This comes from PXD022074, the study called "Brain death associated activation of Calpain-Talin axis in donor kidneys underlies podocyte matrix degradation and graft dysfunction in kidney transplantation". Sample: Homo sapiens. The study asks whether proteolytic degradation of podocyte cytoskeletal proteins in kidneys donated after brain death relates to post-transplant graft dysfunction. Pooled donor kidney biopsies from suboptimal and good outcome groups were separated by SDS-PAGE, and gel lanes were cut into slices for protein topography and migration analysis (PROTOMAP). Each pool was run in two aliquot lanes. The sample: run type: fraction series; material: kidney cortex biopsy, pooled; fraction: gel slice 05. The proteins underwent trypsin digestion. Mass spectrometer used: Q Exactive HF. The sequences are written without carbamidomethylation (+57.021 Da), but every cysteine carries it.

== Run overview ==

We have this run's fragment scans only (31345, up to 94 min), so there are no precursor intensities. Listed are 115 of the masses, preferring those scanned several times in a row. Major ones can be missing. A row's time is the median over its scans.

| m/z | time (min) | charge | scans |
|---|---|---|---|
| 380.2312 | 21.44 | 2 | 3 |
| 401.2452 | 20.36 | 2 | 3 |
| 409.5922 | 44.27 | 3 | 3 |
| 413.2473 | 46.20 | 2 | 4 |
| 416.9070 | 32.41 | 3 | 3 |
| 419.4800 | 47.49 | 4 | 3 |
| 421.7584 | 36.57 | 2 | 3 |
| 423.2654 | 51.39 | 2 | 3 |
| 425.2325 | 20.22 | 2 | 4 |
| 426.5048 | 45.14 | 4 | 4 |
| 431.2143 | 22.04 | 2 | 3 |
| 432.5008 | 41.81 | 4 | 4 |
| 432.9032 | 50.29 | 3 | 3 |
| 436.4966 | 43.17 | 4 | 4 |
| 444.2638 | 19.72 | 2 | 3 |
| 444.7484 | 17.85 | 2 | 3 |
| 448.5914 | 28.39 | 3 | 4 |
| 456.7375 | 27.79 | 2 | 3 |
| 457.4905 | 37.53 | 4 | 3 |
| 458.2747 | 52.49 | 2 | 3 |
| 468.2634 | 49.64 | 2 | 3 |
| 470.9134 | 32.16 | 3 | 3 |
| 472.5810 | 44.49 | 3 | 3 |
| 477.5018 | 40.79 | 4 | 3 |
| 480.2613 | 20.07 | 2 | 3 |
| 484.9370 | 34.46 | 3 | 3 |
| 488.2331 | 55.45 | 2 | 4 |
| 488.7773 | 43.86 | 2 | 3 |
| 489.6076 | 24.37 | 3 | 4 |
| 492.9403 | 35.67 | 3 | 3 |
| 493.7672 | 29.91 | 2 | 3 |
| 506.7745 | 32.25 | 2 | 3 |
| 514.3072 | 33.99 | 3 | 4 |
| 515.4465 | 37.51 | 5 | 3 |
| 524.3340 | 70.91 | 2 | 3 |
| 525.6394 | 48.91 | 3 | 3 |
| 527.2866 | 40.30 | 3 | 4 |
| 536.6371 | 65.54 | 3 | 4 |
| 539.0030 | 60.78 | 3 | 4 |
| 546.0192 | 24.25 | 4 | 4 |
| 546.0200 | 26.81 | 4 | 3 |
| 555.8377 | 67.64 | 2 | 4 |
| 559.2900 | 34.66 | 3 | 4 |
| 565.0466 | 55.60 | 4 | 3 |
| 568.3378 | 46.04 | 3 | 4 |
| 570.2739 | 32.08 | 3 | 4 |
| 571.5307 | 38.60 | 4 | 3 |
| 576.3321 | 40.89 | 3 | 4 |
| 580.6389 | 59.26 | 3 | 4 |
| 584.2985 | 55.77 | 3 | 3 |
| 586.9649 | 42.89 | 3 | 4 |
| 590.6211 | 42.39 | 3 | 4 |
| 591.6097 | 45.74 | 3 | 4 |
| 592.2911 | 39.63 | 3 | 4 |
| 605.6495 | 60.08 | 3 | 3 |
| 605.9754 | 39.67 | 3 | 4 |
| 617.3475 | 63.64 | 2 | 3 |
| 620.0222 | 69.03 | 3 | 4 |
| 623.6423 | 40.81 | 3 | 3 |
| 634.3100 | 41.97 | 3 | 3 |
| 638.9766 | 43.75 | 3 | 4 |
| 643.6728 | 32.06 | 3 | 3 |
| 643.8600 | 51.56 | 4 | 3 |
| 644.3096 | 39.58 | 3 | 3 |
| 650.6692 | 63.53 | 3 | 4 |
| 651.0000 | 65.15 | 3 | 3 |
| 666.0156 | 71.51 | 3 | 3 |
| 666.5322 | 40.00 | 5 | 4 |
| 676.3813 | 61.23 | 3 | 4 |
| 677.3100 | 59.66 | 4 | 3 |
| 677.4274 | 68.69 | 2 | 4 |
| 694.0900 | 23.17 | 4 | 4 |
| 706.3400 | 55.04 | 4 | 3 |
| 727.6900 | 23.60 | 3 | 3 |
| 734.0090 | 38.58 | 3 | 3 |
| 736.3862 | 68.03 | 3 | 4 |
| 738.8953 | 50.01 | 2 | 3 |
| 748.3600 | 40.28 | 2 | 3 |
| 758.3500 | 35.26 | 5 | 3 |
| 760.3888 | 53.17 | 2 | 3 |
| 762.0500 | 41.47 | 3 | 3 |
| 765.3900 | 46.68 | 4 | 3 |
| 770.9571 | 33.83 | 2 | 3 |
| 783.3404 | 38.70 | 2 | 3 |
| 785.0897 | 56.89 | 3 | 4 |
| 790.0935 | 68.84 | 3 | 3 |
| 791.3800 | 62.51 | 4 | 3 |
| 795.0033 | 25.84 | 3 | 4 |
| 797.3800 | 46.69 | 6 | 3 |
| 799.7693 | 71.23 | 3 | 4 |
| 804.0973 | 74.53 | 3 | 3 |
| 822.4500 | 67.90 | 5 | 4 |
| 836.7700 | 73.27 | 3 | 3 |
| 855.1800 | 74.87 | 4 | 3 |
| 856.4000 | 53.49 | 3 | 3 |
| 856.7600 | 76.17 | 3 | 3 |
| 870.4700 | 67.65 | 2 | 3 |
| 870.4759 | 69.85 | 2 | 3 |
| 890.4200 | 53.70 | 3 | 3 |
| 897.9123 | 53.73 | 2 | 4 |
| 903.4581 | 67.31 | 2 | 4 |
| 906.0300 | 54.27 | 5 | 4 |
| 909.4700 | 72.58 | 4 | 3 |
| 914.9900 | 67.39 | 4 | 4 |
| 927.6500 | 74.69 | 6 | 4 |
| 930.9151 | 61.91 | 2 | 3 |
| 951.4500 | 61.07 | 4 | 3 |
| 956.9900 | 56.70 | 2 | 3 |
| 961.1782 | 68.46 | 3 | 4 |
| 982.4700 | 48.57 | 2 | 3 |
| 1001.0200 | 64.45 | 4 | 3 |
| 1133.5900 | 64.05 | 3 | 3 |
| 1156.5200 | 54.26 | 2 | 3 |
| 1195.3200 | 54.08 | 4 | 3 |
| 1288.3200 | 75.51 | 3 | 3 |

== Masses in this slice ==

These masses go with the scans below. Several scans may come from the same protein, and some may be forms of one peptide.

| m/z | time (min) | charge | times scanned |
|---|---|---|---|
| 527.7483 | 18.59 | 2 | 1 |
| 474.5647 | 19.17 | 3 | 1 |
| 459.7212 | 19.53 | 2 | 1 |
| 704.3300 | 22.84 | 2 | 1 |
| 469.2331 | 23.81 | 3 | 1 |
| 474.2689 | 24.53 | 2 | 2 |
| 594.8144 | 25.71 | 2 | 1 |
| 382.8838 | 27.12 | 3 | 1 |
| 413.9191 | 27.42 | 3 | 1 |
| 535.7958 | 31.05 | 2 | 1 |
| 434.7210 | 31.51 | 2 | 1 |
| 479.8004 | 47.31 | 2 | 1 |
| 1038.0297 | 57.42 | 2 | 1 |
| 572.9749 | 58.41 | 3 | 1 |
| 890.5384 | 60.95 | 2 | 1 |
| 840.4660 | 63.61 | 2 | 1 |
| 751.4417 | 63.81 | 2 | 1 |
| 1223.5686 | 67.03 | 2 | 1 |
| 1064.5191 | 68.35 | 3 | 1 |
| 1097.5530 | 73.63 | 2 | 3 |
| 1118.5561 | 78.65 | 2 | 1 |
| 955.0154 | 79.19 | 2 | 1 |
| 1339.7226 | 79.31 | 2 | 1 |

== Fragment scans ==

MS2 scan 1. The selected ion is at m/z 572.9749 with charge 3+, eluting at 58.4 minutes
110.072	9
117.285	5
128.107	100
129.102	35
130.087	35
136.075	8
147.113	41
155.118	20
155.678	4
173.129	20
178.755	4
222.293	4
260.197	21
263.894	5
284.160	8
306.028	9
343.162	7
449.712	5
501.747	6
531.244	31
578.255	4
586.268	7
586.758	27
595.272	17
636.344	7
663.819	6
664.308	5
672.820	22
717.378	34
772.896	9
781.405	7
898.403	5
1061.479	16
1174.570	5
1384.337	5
Fragment assignments: 147.11 [y1], 260.20 [y2], 717.38 [y11^2+], 781.41 [y12^2+], 284.16 [b2], 501.75 [b7^2+], 672.82 [b10^2+], 129.10 [y1-H2O], 130.09 [y1-NH3], 772.90 [y12-NH3^2+], 663.82 [b10-H2O^2+], 664.31 [b10-NH3^2+], 128.11 [a1], 343.16 [internal-IND], 110.07 [immonium H], 136.08 [immonium Y]
Leading candidate: [Acetyl]-LQYFRDHINDIIK (probable)
Protein: Ras GTPase-activating-like protein IQGAP1 (IQGAP1, P46940)

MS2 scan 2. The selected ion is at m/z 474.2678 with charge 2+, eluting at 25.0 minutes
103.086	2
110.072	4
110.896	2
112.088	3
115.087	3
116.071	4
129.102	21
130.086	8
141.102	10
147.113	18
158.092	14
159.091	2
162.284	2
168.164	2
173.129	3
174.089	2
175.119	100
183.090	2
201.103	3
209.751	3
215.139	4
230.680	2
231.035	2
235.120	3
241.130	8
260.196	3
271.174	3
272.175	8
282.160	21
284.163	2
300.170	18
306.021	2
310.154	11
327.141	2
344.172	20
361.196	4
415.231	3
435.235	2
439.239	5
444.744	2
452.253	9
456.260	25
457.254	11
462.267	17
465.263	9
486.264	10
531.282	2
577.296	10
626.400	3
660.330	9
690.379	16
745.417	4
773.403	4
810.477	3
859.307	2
Fragment assignments: 175.12 [y1], 462.27 [y4], 577.30 [y5], 690.38 [y6], 486.26 [b4], 660.33 [b6], 158.09 [y1-NH3], 271.17 [y2-NH3], 415.23 [y7-NH3^2+], 241.13 [b2-NH3], 235.12 [b4-NH3^2+], 465.26 [precursor-H2O^2+], 112.09 [immonium R-NH3]
Leading candidate: TRLDSSIR (confident)
Protein: Ras GTPase-activating-like protein IQGAP1 (IQGAP1, P46940)

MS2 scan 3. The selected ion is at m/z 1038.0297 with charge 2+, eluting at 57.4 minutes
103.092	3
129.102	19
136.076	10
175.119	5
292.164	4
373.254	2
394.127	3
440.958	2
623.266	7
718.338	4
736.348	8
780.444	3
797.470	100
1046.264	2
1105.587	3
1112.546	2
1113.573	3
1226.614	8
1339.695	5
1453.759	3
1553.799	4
Fragment assignments: 175.12 [y1], 373.25 [y3], 797.47 [y7], 1226.61 [y11], 1339.70 [y12], 394.13 [b3], 623.27 [b5], 736.35 [b6], 780.44 [y7-NH3], 718.34 [b6-H2O], 292.16 [internal-YK], 136.08 [immonium Y]
Leading candidate: DDYKTLINAEDPPMVVVR (probable)
Protein: Ras GTPase-activating-like protein IQGAP1 (IQGAP1, P46940)

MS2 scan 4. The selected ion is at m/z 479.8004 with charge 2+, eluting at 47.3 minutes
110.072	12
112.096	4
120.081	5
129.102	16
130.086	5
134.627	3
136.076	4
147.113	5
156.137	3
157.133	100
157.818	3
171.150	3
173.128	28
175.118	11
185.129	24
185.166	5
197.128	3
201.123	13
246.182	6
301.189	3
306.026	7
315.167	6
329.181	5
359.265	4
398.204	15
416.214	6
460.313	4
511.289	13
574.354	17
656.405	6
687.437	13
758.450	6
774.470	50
Fragment assignments: 147.11 [y1], 246.18 [y2], 359.27 [y3], 460.31 [y4], 574.35 [y5], 687.44 [y6], 774.47 [y7], 185.13 [b2], 129.10 [y1-H2O], 130.09 [y1-NH3], 157.13 [a2], 173.13 [internal-LS-CO], 201.12 [internal-LS], 315.17 [internal-SIN], 329.18 [internal-INT], 416.21 [internal-SINT]
Leading candidate: ALSINTLVK (confident)
Protein: Proteasome adapter and scaffold protein ECM29 (ECPAS, Q5VYK3)

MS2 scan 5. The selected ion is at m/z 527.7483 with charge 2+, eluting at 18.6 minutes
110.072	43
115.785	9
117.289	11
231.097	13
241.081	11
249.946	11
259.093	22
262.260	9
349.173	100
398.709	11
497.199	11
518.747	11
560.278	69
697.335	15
Fragment assignments: 560.28 [y5], 697.34 [y6], 349.17 [y6^2+], 398.71 [y7^2+], 259.09 [b2], 241.08 [b2-H2O], 231.10 [a2], 518.75 [precursor-H2O^2+], 110.07 [immonium H]
Leading candidate: EEVHGEAQR (probable)
Protein: Proteasome adapter and scaffold protein ECM29 (ECPAS, Q5VYK3)

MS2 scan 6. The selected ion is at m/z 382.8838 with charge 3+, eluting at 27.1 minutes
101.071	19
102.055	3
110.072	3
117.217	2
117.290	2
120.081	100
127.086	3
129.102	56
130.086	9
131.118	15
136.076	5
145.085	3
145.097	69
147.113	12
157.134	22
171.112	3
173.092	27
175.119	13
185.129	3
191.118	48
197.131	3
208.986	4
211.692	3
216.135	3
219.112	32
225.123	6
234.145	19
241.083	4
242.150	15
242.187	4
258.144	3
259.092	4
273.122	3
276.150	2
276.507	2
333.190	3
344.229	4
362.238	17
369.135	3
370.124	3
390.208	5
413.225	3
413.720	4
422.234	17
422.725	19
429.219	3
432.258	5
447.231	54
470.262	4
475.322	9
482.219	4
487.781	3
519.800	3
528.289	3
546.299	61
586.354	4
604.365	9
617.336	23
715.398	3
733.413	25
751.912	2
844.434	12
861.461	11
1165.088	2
Fragment assignments: 147.11 [y1], 234.15 [y2], 362.24 [y3], 475.32 [y4], 604.37 [y5], 733.41 [y6], 861.46 [y7], 487.78 [y8^2+], 173.09 [b2], 129.10 [y1-H2O], 130.09 [y1-NH3], 216.14 [y2-H2O], 344.23 [y3-H2O], 586.35 [y5-H2O], 715.40 [y6-H2O], 844.43 [y7-NH3], 422.23 [y7-H2O^2+], 422.73 [y7-NH3^2+], 145.10 [a2], 101.07 [immonium Q], 102.06 [immonium E]
Leading candidate: TALQEEIKSK (confident)
Protein: Ras GTPase-activating-like protein IQGAP1 (IQGAP1, P46940) (or a close relative)

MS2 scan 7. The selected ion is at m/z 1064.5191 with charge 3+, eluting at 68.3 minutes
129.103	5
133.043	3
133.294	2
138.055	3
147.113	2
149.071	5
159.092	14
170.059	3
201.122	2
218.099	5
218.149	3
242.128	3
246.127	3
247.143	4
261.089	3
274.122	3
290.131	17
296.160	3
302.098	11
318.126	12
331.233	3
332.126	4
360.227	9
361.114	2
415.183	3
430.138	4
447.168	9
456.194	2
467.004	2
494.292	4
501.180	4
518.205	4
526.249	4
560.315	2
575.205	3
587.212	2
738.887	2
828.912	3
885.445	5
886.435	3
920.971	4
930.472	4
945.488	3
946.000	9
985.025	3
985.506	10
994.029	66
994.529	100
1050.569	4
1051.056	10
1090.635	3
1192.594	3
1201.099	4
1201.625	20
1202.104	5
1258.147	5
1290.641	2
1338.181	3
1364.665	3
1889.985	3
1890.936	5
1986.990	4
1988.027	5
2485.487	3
Fragment assignments: 147.11 [y1], 218.15 [y2], 331.23 [y3], 494.29 [y4], 1090.64 [y10], 1889.99 [y17], 945.49 [y17^2+], 994.03 [y18^2+], 1050.57 [y19^2+], 1201.10 [y22^2+], 318.13 [b2], 447.17 [b3], 518.21 [b4], 129.10 [y1-H2O], 201.12 [y2-NH3], 985.03 [y18-H2O^2+], 985.51 [y18-NH3^2+], 1192.59 [y22-NH3^2+], 1364.67 [y25-NH3^2+], 290.13 [a2], 296.16 [internal-PPT], 302.10 [internal-GED], 332.13 [internal-MEA], 361.11 [internal-EAC], 415.18 [internal-LGED], 526.25 [internal-PPTTE], 133.04 [immonium C(cam)], 159.09 [immonium W], 994.53 [y18^2+ isotope]
Leading candidate: WMEACLGEDLPPTTELEEGLRNGVYLAK (probable)
Protein: Ras GTPase-activating-like protein IQGAP1 (IQGAP1, P46940)

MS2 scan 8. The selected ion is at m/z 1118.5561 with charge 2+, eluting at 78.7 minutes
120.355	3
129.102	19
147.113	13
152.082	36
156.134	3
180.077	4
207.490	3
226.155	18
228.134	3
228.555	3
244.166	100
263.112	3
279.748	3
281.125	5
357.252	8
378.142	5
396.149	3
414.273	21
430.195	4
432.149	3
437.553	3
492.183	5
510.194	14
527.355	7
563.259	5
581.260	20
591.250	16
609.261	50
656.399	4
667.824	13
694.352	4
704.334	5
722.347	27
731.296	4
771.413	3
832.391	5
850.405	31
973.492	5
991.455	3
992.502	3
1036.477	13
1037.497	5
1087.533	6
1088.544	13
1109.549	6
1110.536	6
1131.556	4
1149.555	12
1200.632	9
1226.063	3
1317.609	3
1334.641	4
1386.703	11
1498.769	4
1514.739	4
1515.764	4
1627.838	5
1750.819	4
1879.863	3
Fragment assignments: 147.11 [y1], 244.17 [y2], 357.25 [y3], 414.27 [y4], 527.36 [y5], 656.40 [y6], 771.41 [y7], 973.49 [y9], 1087.53 [y10], 1200.63 [y11], 1386.70 [y12], 1514.74 [y13], 1627.84 [y14], 180.08 [b1], 281.13 [b2], 396.15 [b3], 510.19 [b4], 609.26 [b5], 722.35 [b6], 850.41 [b7], 1036.48 [b8], 1149.56 [b9], 1334.64 [b11], 667.82 [b11^2+], 1879.86 [b16], 129.10 [y1-H2O], 226.16 [y2-H2O], 263.11 [b2-H2O], 378.14 [b3-H2O], 492.18 [b4-H2O], 591.25 [b5-H2O], 704.33 [b6-H2O], 832.39 [b7-H2O], 1131.56 [b9-H2O], 1317.61 [b11-NH3], 152.08 [a1], 694.35 [a6], 1109.55 [precursor-H2O^2+], 228.13 [internal-LN], 430.20 [internal-TDNV]
Leading candidate: [Acetyl]-HTDNVIQWLNAMDEIGLPK (probable)
Protein: Ras GTPase-activating-like protein IQGAP1 (IQGAP1, P46940)

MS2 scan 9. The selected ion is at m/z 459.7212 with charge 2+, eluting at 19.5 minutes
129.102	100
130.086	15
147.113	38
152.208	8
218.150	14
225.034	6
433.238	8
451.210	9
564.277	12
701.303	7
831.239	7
Fragment assignments: 147.11 [y1], 218.15 [y2], 433.24 [y4], 564.28 [y5], 701.30 [b6], 129.10 [y1-H2O], 130.09 [y1-NH3], 451.21 [precursor-NH3^2+]
Leading candidate: [Gln->pyro-Glu]-QDKMTNAK (confident)
Protein: Ras GTPase-activating-like protein IQGAP1 (IQGAP1, P46940)

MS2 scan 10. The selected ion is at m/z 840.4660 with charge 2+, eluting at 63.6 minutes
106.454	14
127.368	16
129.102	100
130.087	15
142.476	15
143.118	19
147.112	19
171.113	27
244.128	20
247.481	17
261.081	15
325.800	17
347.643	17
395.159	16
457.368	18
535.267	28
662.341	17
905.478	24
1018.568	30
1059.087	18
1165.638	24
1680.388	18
Fragment assignments: 147.11 [y1], 535.27 [y5], 905.48 [y9], 1018.57 [y10], 1165.64 [y11], 171.11 [b2], 662.34 [b6], 129.10 [y1-H2O], 130.09 [y1-NH3], 244.13 [y2-H2O], 143.12 [a2]
Leading candidate: AVTDKFLSAIVSSVDK (probable)
Protein: Ras GTPase-activating-like protein IQGAP1 (IQGAP1, P46940)

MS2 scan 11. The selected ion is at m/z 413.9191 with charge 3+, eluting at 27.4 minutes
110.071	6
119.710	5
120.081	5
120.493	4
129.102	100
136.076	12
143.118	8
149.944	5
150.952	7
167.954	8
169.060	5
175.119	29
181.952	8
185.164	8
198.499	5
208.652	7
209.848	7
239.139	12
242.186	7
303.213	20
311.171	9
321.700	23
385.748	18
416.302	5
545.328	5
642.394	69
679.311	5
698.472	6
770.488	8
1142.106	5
Fragment assignments: 175.12 [y1], 303.21 [y2], 416.30 [y3], 208.65 [y3^2+], 642.39 [y5], 321.70 [y5^2+], 770.49 [y6], 385.75 [y6^2+], 169.06 [b2-H2O], 242.19 [internal-LK]
Leading candidate: EGAVLKPELKR (confident)
Protein: Proteasome adapter and scaffold protein ECM29 (ECPAS, Q5VYK3)

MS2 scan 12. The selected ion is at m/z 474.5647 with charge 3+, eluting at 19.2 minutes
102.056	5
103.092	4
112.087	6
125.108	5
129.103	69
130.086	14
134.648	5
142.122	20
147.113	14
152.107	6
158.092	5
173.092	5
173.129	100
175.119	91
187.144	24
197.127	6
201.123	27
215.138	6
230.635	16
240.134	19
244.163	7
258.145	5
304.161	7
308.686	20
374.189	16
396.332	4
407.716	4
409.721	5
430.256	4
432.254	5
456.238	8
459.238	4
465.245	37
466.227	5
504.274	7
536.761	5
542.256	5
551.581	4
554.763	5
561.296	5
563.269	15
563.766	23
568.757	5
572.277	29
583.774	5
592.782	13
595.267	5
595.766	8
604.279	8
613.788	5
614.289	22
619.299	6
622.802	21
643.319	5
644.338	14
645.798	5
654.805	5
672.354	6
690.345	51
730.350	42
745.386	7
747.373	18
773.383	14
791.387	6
Fragment assignments: 175.12 [y1], 244.16 [y3^2+], 308.69 [y4^2+], 568.76 [y8^2+], 604.28 [y9^2+], 654.81 [y10^2+], 215.14 [b2], 158.09 [y1-NH3], 536.76 [y8-CH4SO^2+], 572.28 [y9-CH4SO^2+], 595.27 [y9-H2O^2+], 595.77 [y9-NH3^2+], 622.80 [y10-CH4SO^2+], 645.80 [y10-H2O^2+], 197.13 [b2-H2O], 187.14 [a2], 102.06 [immonium E], 112.09 [immonium R-NH3]
Leading candidate: LTAEEM[Oxidation]DERRR (confident)
Protein: Ras GTPase-activating-like protein IQGAP1 (IQGAP1, P46940)

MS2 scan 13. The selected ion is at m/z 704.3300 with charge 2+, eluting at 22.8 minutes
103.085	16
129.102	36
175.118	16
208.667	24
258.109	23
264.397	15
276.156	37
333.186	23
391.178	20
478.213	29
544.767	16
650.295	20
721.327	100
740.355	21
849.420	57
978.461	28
Fragment assignments: 175.12 [y1], 333.19 [y3], 650.30 [y6], 721.33 [y7], 849.42 [y8], 978.46 [y9], 740.36 [b7-H2O], 258.11 [internal-EQ]
Leading candidate: ATEQEKAAMDSAR (confident)
Protein: Proteasome adapter and scaffold protein ECM29 (ECPAS, Q5VYK3)

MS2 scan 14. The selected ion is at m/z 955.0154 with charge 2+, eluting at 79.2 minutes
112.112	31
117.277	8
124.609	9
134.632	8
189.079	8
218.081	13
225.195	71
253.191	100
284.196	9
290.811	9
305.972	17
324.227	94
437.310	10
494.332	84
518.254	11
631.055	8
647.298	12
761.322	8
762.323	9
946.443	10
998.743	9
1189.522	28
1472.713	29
Fragment assignments: 518.25 [y5], 647.30 [y6], 762.32 [y7], 946.44 [y9], 1189.52 [y11], 1472.71 [y14], 253.19 [b2], 324.23 [b3], 437.31 [b4], 494.33 [b5], 112.11 [a1], 225.20 [a2], 284.20 [internal-IGL]
Leading candidate: [Delta:H(2)C(2)]-ILAIGLINEALDEGDAQK (probable)
Protein: Ras GTPase-activating-like protein IQGAP1 (IQGAP1, P46940)

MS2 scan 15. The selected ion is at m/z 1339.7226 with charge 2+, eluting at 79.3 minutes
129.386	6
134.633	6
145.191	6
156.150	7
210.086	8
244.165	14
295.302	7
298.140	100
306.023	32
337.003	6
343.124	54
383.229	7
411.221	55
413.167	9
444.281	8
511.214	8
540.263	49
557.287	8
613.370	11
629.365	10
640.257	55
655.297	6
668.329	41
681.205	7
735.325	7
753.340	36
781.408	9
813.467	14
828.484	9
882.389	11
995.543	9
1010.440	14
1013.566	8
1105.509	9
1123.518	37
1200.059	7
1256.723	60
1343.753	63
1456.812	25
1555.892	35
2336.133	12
Fragment assignments: 244.17 [y2], 444.28 [y4], 828.48 [y8], 1256.72 [y12], 1343.75 [y13], 1555.89 [y15], 343.12 [b3], 511.21 [b5], 640.26 [b6], 753.34 [b7], 882.39 [b8], 1010.44 [b9], 1123.52 [b10], 210.09 [b2-H2O], 735.33 [b7-H2O], 1105.51 [b10-H2O], 298.14 [internal-PAE], 411.22 [internal-PAEL], 413.17 [internal-DPAE], 540.26 [internal-PAELE], 613.37 [internal-PAFILA]
Leading candidate: [Acetyl]-NADPAELEQIVLSPAFILAAESLPK (probable)
Protein: Collagen alpha-3(VI) chain (COL6A3, P12111)

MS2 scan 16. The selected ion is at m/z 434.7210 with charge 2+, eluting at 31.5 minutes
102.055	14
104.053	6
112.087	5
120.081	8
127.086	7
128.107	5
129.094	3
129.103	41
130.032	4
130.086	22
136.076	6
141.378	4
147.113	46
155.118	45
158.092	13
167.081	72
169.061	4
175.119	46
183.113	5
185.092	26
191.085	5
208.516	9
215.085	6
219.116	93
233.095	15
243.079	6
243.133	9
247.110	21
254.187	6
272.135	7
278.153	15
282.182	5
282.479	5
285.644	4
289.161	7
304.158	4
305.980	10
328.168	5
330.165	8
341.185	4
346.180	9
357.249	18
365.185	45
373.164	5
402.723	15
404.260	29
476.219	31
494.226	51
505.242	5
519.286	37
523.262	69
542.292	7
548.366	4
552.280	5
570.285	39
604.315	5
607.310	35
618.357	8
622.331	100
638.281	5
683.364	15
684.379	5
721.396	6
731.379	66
Fragment assignments: 175.12 [y1], 289.16 [y2], 523.26 [y4], 622.33 [y5], 721.40 [y6], 247.11 [b2], 346.18 [b3], 158.09 [y1-NH3], 272.14 [y2-NH3], 604.32 [y5-H2O], 183.11 [b2-CH4SO], 282.18 [b3-CH4SO], 328.17 [b3-H2O], 219.12 [a2], 402.72 [precursor-CH4SO^2+], 104.05 [immonium M], 112.09 [immonium R-NH3], 120.08 [immonium F]
Leading candidate: M[Oxidation]VVSFNR (confident)
Protein: Ras GTPase-activating-like protein IQGAP1 (IQGAP1, P46940) (or a close relative)

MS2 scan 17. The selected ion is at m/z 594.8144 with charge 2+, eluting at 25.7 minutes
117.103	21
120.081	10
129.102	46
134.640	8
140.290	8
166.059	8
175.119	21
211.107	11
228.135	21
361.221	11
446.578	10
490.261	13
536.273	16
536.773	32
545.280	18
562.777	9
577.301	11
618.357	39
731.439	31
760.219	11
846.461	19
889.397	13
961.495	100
Fragment assignments: 175.12 [y1], 361.22 [y3], 490.26 [y4], 618.36 [y5], 731.44 [y6], 846.46 [y7], 961.50 [y8], 545.28 [y9^2+], 228.14 [b2], 536.27 [y9-H2O^2+], 536.77 [y9-NH3^2+], 211.11 [b2-NH3]
Leading candidate: VQDDIKESVR (confident)
Protein: Proteasome adapter and scaffold protein ECM29 (ECPAS, Q5VYK3)

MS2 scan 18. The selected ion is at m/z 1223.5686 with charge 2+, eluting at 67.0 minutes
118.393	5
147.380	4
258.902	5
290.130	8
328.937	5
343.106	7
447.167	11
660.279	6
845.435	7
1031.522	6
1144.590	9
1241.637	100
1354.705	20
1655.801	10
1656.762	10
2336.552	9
Fragment assignments: 845.44 [y7], 1144.59 [y10], 1241.64 [y11], 1354.71 [y12], 1655.80 [y15], 447.17 [b3], 290.13 [a2]
Leading candidate: WMEACLGEDLPPTTELEEGLR (probable)
Protein: Ras GTPase-activating-like protein IQGAP1 (IQGAP1, P46940)

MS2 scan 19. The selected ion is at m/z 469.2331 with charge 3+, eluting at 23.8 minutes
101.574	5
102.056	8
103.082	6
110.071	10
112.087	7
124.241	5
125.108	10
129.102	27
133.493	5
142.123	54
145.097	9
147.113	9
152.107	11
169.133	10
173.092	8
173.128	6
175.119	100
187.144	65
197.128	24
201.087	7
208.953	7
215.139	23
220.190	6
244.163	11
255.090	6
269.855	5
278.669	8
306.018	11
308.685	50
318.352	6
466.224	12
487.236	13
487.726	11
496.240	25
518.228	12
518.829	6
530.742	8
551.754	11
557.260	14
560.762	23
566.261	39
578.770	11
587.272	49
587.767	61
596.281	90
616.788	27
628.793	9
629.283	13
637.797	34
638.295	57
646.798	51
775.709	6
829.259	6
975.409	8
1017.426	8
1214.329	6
Compared with scan 12, the neutral mass is about 15.99 Da lighter. The peaks in common include scan 12's b2, y1, y3^2+ and y4^2+. Moved by the same mass, divided by the ion's charge: that scan's y8^2+ to 560.76, y9^2+ to 596.28, y10^2+ to 646.80.
Fragment assignments: 175.12 [y1], 244.16 [y3^2+], 308.69 [y4^2+], 496.24 [y7^2+], 560.76 [y8^2+], 596.28 [y9^2+], 646.80 [y10^2+], 215.14 [b2], 487.24 [y7-H2O^2+], 487.73 [y7-NH3^2+], 551.75 [y8-H2O^2+], 587.27 [y9-H2O^2+], 587.77 [y9-NH3^2+], 637.80 [y10-H2O^2+], 638.30 [y10-NH3^2+], 197.13 [b2-H2O], 187.14 [a2], 145.10 [internal-TA-CO], 173.09 [internal-TA], 201.09 [internal-AE], 102.06 [immonium E], 112.09 [immonium R-NH3]
Leading candidate: LTAEEMDERRR (confident)
Protein: Ras GTPase-activating-like protein IQGAP1 (IQGAP1, P46940)

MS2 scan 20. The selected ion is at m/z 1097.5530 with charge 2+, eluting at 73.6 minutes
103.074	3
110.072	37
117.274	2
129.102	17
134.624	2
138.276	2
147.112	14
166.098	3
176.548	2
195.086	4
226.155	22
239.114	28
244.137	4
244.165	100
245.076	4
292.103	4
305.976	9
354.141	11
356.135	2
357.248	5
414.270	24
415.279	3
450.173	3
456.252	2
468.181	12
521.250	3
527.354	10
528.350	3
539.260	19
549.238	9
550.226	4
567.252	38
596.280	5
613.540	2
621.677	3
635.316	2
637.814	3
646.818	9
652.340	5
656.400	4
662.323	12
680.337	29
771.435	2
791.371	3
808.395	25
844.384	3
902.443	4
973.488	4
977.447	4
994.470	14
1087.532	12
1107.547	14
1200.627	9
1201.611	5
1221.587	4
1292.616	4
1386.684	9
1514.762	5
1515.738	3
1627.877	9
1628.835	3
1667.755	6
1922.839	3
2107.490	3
Relative to scan 8, this peptide measures about 42.01 Da lighter. Shared peaks include scan 8's y4, y5, y6, y9, y10, y11, y12 and y13. Moved by the same mass: scan 8's b2 to 239.11, b3 to 354.14, b4 to 468.18, b5 to 567.25, b6 to 680.34.
Fragment assignments: 147.11 [y1], 244.17 [y2], 357.25 [y3], 414.27 [y4], 527.35 [y5], 656.40 [y6], 771.44 [y7], 973.49 [y9], 1087.53 [y10], 1200.63 [y11], 1386.68 [y12], 1514.76 [y13], 1627.88 [y14], 239.11 [b2], 354.14 [b3], 468.18 [b4], 567.25 [b5], 680.34 [b6], 808.40 [b7], 994.47 [b8], 1107.55 [b9], 1221.59 [b10], 1292.62 [b11], 646.82 [b11^2+], 1667.76 [b14], 129.10 [y1-H2O], 226.16 [y2-H2O], 450.17 [b4-H2O], 549.24 [b5-H2O], 550.23 [b5-NH3], 662.32 [b6-H2O], 791.37 [b7-NH3], 977.45 [b8-NH3], 637.81 [b11-H2O^2+], 652.34 [a6], 245.08 [internal-DE], 110.07 [immonium H]
Leading candidate: HTDNVIQWLNAMDEIGLPK (confident)
Protein: Ras GTPase-activating-like protein IQGAP1 (IQGAP1, P46940)

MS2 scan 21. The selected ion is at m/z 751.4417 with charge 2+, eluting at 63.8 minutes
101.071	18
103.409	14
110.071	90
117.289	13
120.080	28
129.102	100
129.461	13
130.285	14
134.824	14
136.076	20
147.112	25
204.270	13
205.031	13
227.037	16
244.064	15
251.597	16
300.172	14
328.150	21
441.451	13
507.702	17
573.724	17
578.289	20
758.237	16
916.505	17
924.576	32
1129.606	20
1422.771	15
Fragment assignments: 147.11 [y1], 924.58 [y8], 328.15 [b3], 578.29 [b5], 916.51 [b8], 1129.61 [b10], 129.10 [y1-H2O], 101.07 [immonium Q], 110.07 [immonium H]
Leading candidate: [Acetyl]-IGDLHPQIVNLLK (unlikely)
Protein: Collagen alpha-3(VI) chain (COL6A3, P12111), if the peptide is right

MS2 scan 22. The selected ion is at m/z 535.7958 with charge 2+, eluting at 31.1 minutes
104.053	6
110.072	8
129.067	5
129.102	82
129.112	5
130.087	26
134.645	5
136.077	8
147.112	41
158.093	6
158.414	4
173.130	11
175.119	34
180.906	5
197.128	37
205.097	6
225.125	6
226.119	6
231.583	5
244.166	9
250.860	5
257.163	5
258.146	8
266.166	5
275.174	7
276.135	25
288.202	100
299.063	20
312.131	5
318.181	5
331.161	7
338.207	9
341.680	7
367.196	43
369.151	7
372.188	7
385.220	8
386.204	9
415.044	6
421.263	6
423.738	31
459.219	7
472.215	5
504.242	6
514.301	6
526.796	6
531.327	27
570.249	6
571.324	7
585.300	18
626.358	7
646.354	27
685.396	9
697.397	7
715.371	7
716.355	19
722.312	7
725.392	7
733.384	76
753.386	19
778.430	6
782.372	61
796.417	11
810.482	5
Fragment assignments: 147.11 [y1], 275.17 [y2], 531.33 [y4], 266.17 [y4^2+], 646.35 [y5], 733.38 [y6], 367.20 [y6^2+], 423.74 [y7^2+], 225.13 [b2], 338.21 [b3], 796.42 [b7], 129.10 [y1-H2O], 130.09 [y1-NH3], 257.16 [y2-H2O], 258.15 [y2-NH3], 385.22 [y3-H2O], 386.20 [y3-NH3], 514.30 [y4-NH3], 715.37 [y6-H2O], 716.36 [y6-NH3], 197.13 [a2], 526.80 [precursor-H2O^2+], 331.16 [internal-SDK], 372.19 [internal-DKQ], 459.22 [internal-SDKQ]
Leading candidate: [Gln->pyro-Glu]-QLLSDKQQK (confident)
Protein: Ras GTPase-activating-like protein IQGAP1 (IQGAP1, P46940)

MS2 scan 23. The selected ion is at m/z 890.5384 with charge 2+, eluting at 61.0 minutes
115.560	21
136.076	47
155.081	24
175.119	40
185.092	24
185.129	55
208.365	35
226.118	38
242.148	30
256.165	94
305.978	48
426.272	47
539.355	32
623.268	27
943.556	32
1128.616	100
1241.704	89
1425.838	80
Fragment assignments: 943.56 [y9], 1241.70 [y12], 1425.84 [y14], 185.13 [b2], 256.17 [b3], 426.27 [b5], 539.36 [b6], 242.15 [internal-IQ]
Leading candidate: LAAVALINAAIQKGVAEK (probable)
Protein: Ras GTPase-activating-like protein IQGAP1 (IQGAP1, P46940)

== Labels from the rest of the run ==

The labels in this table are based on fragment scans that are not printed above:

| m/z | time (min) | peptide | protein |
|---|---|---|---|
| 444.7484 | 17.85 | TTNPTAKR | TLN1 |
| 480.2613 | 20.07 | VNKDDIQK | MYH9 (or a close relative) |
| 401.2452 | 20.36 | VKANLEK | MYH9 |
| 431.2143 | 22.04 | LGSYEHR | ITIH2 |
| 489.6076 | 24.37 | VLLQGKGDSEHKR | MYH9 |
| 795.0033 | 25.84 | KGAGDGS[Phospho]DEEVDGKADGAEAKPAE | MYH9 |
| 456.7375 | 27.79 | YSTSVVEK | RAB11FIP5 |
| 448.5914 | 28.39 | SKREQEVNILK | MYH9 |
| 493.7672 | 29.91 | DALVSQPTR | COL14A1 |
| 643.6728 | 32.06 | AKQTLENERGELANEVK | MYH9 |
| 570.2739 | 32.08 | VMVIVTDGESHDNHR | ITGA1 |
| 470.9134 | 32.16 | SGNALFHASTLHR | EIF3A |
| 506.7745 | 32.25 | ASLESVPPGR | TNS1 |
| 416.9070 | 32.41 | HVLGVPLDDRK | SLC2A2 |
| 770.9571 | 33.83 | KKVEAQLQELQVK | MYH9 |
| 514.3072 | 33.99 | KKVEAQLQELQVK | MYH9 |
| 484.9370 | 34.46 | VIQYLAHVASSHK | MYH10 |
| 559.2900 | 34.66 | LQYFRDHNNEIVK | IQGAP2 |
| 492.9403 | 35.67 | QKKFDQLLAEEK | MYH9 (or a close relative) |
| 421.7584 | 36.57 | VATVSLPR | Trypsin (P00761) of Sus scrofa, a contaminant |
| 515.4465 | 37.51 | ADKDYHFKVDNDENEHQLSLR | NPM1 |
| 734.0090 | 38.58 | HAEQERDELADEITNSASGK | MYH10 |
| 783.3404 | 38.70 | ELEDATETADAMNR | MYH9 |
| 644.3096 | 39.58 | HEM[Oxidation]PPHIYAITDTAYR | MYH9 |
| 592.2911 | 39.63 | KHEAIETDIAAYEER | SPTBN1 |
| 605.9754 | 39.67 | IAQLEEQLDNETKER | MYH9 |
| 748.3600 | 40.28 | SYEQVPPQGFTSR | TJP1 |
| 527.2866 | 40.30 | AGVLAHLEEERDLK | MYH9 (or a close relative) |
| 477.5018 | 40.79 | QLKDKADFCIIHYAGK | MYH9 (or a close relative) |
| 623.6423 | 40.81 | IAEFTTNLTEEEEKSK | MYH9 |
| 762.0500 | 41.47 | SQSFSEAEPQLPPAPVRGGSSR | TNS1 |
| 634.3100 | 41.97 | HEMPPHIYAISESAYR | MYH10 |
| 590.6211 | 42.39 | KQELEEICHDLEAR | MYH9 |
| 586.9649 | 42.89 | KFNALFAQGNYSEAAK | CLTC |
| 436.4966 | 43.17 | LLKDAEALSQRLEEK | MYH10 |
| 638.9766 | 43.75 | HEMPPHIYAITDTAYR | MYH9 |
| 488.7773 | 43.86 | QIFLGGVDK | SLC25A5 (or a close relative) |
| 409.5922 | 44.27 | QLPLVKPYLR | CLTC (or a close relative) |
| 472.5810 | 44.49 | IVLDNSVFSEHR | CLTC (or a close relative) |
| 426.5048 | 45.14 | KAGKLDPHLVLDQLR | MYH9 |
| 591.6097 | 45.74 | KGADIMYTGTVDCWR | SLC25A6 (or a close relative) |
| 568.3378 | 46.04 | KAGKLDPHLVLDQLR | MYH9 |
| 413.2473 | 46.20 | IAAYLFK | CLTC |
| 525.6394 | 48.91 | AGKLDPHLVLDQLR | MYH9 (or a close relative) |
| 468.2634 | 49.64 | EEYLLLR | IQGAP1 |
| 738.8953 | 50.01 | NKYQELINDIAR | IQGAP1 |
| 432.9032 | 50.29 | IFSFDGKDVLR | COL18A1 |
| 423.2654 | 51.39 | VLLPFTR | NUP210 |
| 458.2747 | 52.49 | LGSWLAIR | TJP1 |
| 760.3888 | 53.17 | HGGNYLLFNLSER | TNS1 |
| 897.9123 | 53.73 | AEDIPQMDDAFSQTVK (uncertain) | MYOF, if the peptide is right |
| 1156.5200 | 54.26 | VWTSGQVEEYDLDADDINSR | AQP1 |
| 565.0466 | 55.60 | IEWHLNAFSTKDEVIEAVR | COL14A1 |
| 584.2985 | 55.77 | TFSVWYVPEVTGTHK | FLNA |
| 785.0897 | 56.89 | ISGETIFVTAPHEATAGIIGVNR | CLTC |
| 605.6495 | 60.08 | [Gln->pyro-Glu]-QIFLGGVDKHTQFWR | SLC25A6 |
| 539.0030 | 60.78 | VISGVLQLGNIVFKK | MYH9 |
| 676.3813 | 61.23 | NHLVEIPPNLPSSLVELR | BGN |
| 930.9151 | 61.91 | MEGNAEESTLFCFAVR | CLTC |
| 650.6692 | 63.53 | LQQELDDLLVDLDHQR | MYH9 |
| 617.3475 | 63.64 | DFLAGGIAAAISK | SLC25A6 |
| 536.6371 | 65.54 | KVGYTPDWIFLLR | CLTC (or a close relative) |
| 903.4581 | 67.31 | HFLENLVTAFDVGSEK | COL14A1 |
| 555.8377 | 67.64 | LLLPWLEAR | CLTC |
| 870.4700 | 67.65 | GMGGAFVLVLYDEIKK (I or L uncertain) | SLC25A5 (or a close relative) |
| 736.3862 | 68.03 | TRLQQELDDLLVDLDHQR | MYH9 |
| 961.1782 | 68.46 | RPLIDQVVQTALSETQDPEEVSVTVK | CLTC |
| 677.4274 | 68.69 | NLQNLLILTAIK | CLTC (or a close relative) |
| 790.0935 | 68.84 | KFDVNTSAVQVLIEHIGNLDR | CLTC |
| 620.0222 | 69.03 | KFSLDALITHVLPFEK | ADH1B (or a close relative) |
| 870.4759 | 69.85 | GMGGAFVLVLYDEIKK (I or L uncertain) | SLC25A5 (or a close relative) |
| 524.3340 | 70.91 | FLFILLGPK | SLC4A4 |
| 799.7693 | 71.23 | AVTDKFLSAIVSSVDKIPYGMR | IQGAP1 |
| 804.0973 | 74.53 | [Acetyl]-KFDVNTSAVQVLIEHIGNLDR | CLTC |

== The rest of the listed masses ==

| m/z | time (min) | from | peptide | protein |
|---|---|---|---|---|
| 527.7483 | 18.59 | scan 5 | EEVHGEAQR | ECPAS |
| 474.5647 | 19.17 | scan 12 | LTAEEM[Oxidation]DERRR | IQGAP1 |
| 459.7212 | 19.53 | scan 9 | [Gln->pyro-Glu]-QDKMTNAK | IQGAP1 |
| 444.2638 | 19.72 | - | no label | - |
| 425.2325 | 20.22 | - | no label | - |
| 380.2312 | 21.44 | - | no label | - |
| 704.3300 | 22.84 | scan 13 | ATEQEKAAMDSAR | ECPAS |
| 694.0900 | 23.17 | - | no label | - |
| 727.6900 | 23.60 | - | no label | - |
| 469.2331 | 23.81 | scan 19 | LTAEEMDERRR | IQGAP1 |
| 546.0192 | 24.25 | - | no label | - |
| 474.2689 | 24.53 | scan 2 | TRLDSSIR | IQGAP1 |
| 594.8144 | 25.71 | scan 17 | VQDDIKESVR | ECPAS |
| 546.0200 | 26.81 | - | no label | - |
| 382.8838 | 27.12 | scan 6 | TALQEEIKSK | IQGAP1 (or a close relative) |
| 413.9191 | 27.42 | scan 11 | EGAVLKPELKR | ECPAS |
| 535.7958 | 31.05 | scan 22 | [Gln->pyro-Glu]-QLLSDKQQK | IQGAP1 |
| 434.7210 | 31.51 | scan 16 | M[Oxidation]VVSFNR | IQGAP1 (or a close relative) |
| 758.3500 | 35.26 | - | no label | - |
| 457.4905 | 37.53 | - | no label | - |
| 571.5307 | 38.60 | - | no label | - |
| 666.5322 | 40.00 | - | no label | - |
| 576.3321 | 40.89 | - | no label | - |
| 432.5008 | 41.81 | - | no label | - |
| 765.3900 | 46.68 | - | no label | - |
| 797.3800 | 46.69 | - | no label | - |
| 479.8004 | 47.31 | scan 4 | ALSINTLVK | ECPAS |
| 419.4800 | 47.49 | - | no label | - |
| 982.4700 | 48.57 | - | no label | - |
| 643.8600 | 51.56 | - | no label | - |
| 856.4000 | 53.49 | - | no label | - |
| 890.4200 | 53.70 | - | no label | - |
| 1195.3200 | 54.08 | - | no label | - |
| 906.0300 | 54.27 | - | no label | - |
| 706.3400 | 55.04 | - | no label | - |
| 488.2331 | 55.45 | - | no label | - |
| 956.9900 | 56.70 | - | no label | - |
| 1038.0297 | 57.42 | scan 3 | DDYKTLINAEDPPMVVVR | IQGAP1 |
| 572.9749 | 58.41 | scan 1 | [Acetyl]-LQYFRDHINDIIK | IQGAP1 |
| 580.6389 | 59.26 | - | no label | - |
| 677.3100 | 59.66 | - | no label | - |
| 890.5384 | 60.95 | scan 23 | LAAVALINAAIQKGVAEK | IQGAP1 |
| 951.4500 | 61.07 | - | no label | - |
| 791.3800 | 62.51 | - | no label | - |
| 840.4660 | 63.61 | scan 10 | AVTDKFLSAIVSSVDK | IQGAP1 |
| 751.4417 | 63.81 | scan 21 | [Acetyl]-IGDLHPQIVNLLK (only a guess) | COL6A3, if the peptide is right |
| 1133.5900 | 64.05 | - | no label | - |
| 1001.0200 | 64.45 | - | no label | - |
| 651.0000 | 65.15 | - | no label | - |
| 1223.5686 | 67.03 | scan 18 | WMEACLGEDLPPTTELEEGLR | IQGAP1 |
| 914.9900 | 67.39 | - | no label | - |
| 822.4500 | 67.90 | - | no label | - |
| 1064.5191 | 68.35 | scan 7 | WMEACLGEDLPPTTELEEGLRNGVYLAK | IQGAP1 |
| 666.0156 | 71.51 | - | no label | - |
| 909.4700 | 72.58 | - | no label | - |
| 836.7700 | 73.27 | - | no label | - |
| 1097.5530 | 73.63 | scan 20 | HTDNVIQWLNAMDEIGLPK | IQGAP1 |
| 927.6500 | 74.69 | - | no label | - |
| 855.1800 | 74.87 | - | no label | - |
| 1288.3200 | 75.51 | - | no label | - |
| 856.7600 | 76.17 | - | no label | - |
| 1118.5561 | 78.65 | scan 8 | [Acetyl]-HTDNVIQWLNAMDEIGLPK | IQGAP1 |
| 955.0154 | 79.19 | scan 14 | [Delta:H(2)C(2)]-ILAIGLINEALDEGDAQK | IQGAP1 |
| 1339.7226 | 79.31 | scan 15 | [Acetyl]-NADPAELEQIVLSPAFILAAESLPK | COL6A3 |

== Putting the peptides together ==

- Scans 1, 2, 3, 6, 7, 8, 9, 10, 12, 14, 16, 18, 19, 20, 22 and 23: 14 peptides of Ras GTPase-activating-like protein IQGAP1 (IQGAP1, P46940). These scans cover residues 26-36, 53-80, 112-130, 267-274, 349-357, 389-406, 539-556, 829-841, 853-870, 1028-1037, 1054-1060, 1129-1136 and 1140-1155 of its 1657 residues. 2 of the peptides could also come from a close relative.
- Scans 4, 5, 11, 13 and 17: 5 peptides of Proteasome adapter and scaffold protein ECM29 (ECPAS, Q5VYK3). These scans cover residues 316-326, 528-536, 1212-1221, 1272-1280 and 1319-1331 of its 1845 residues.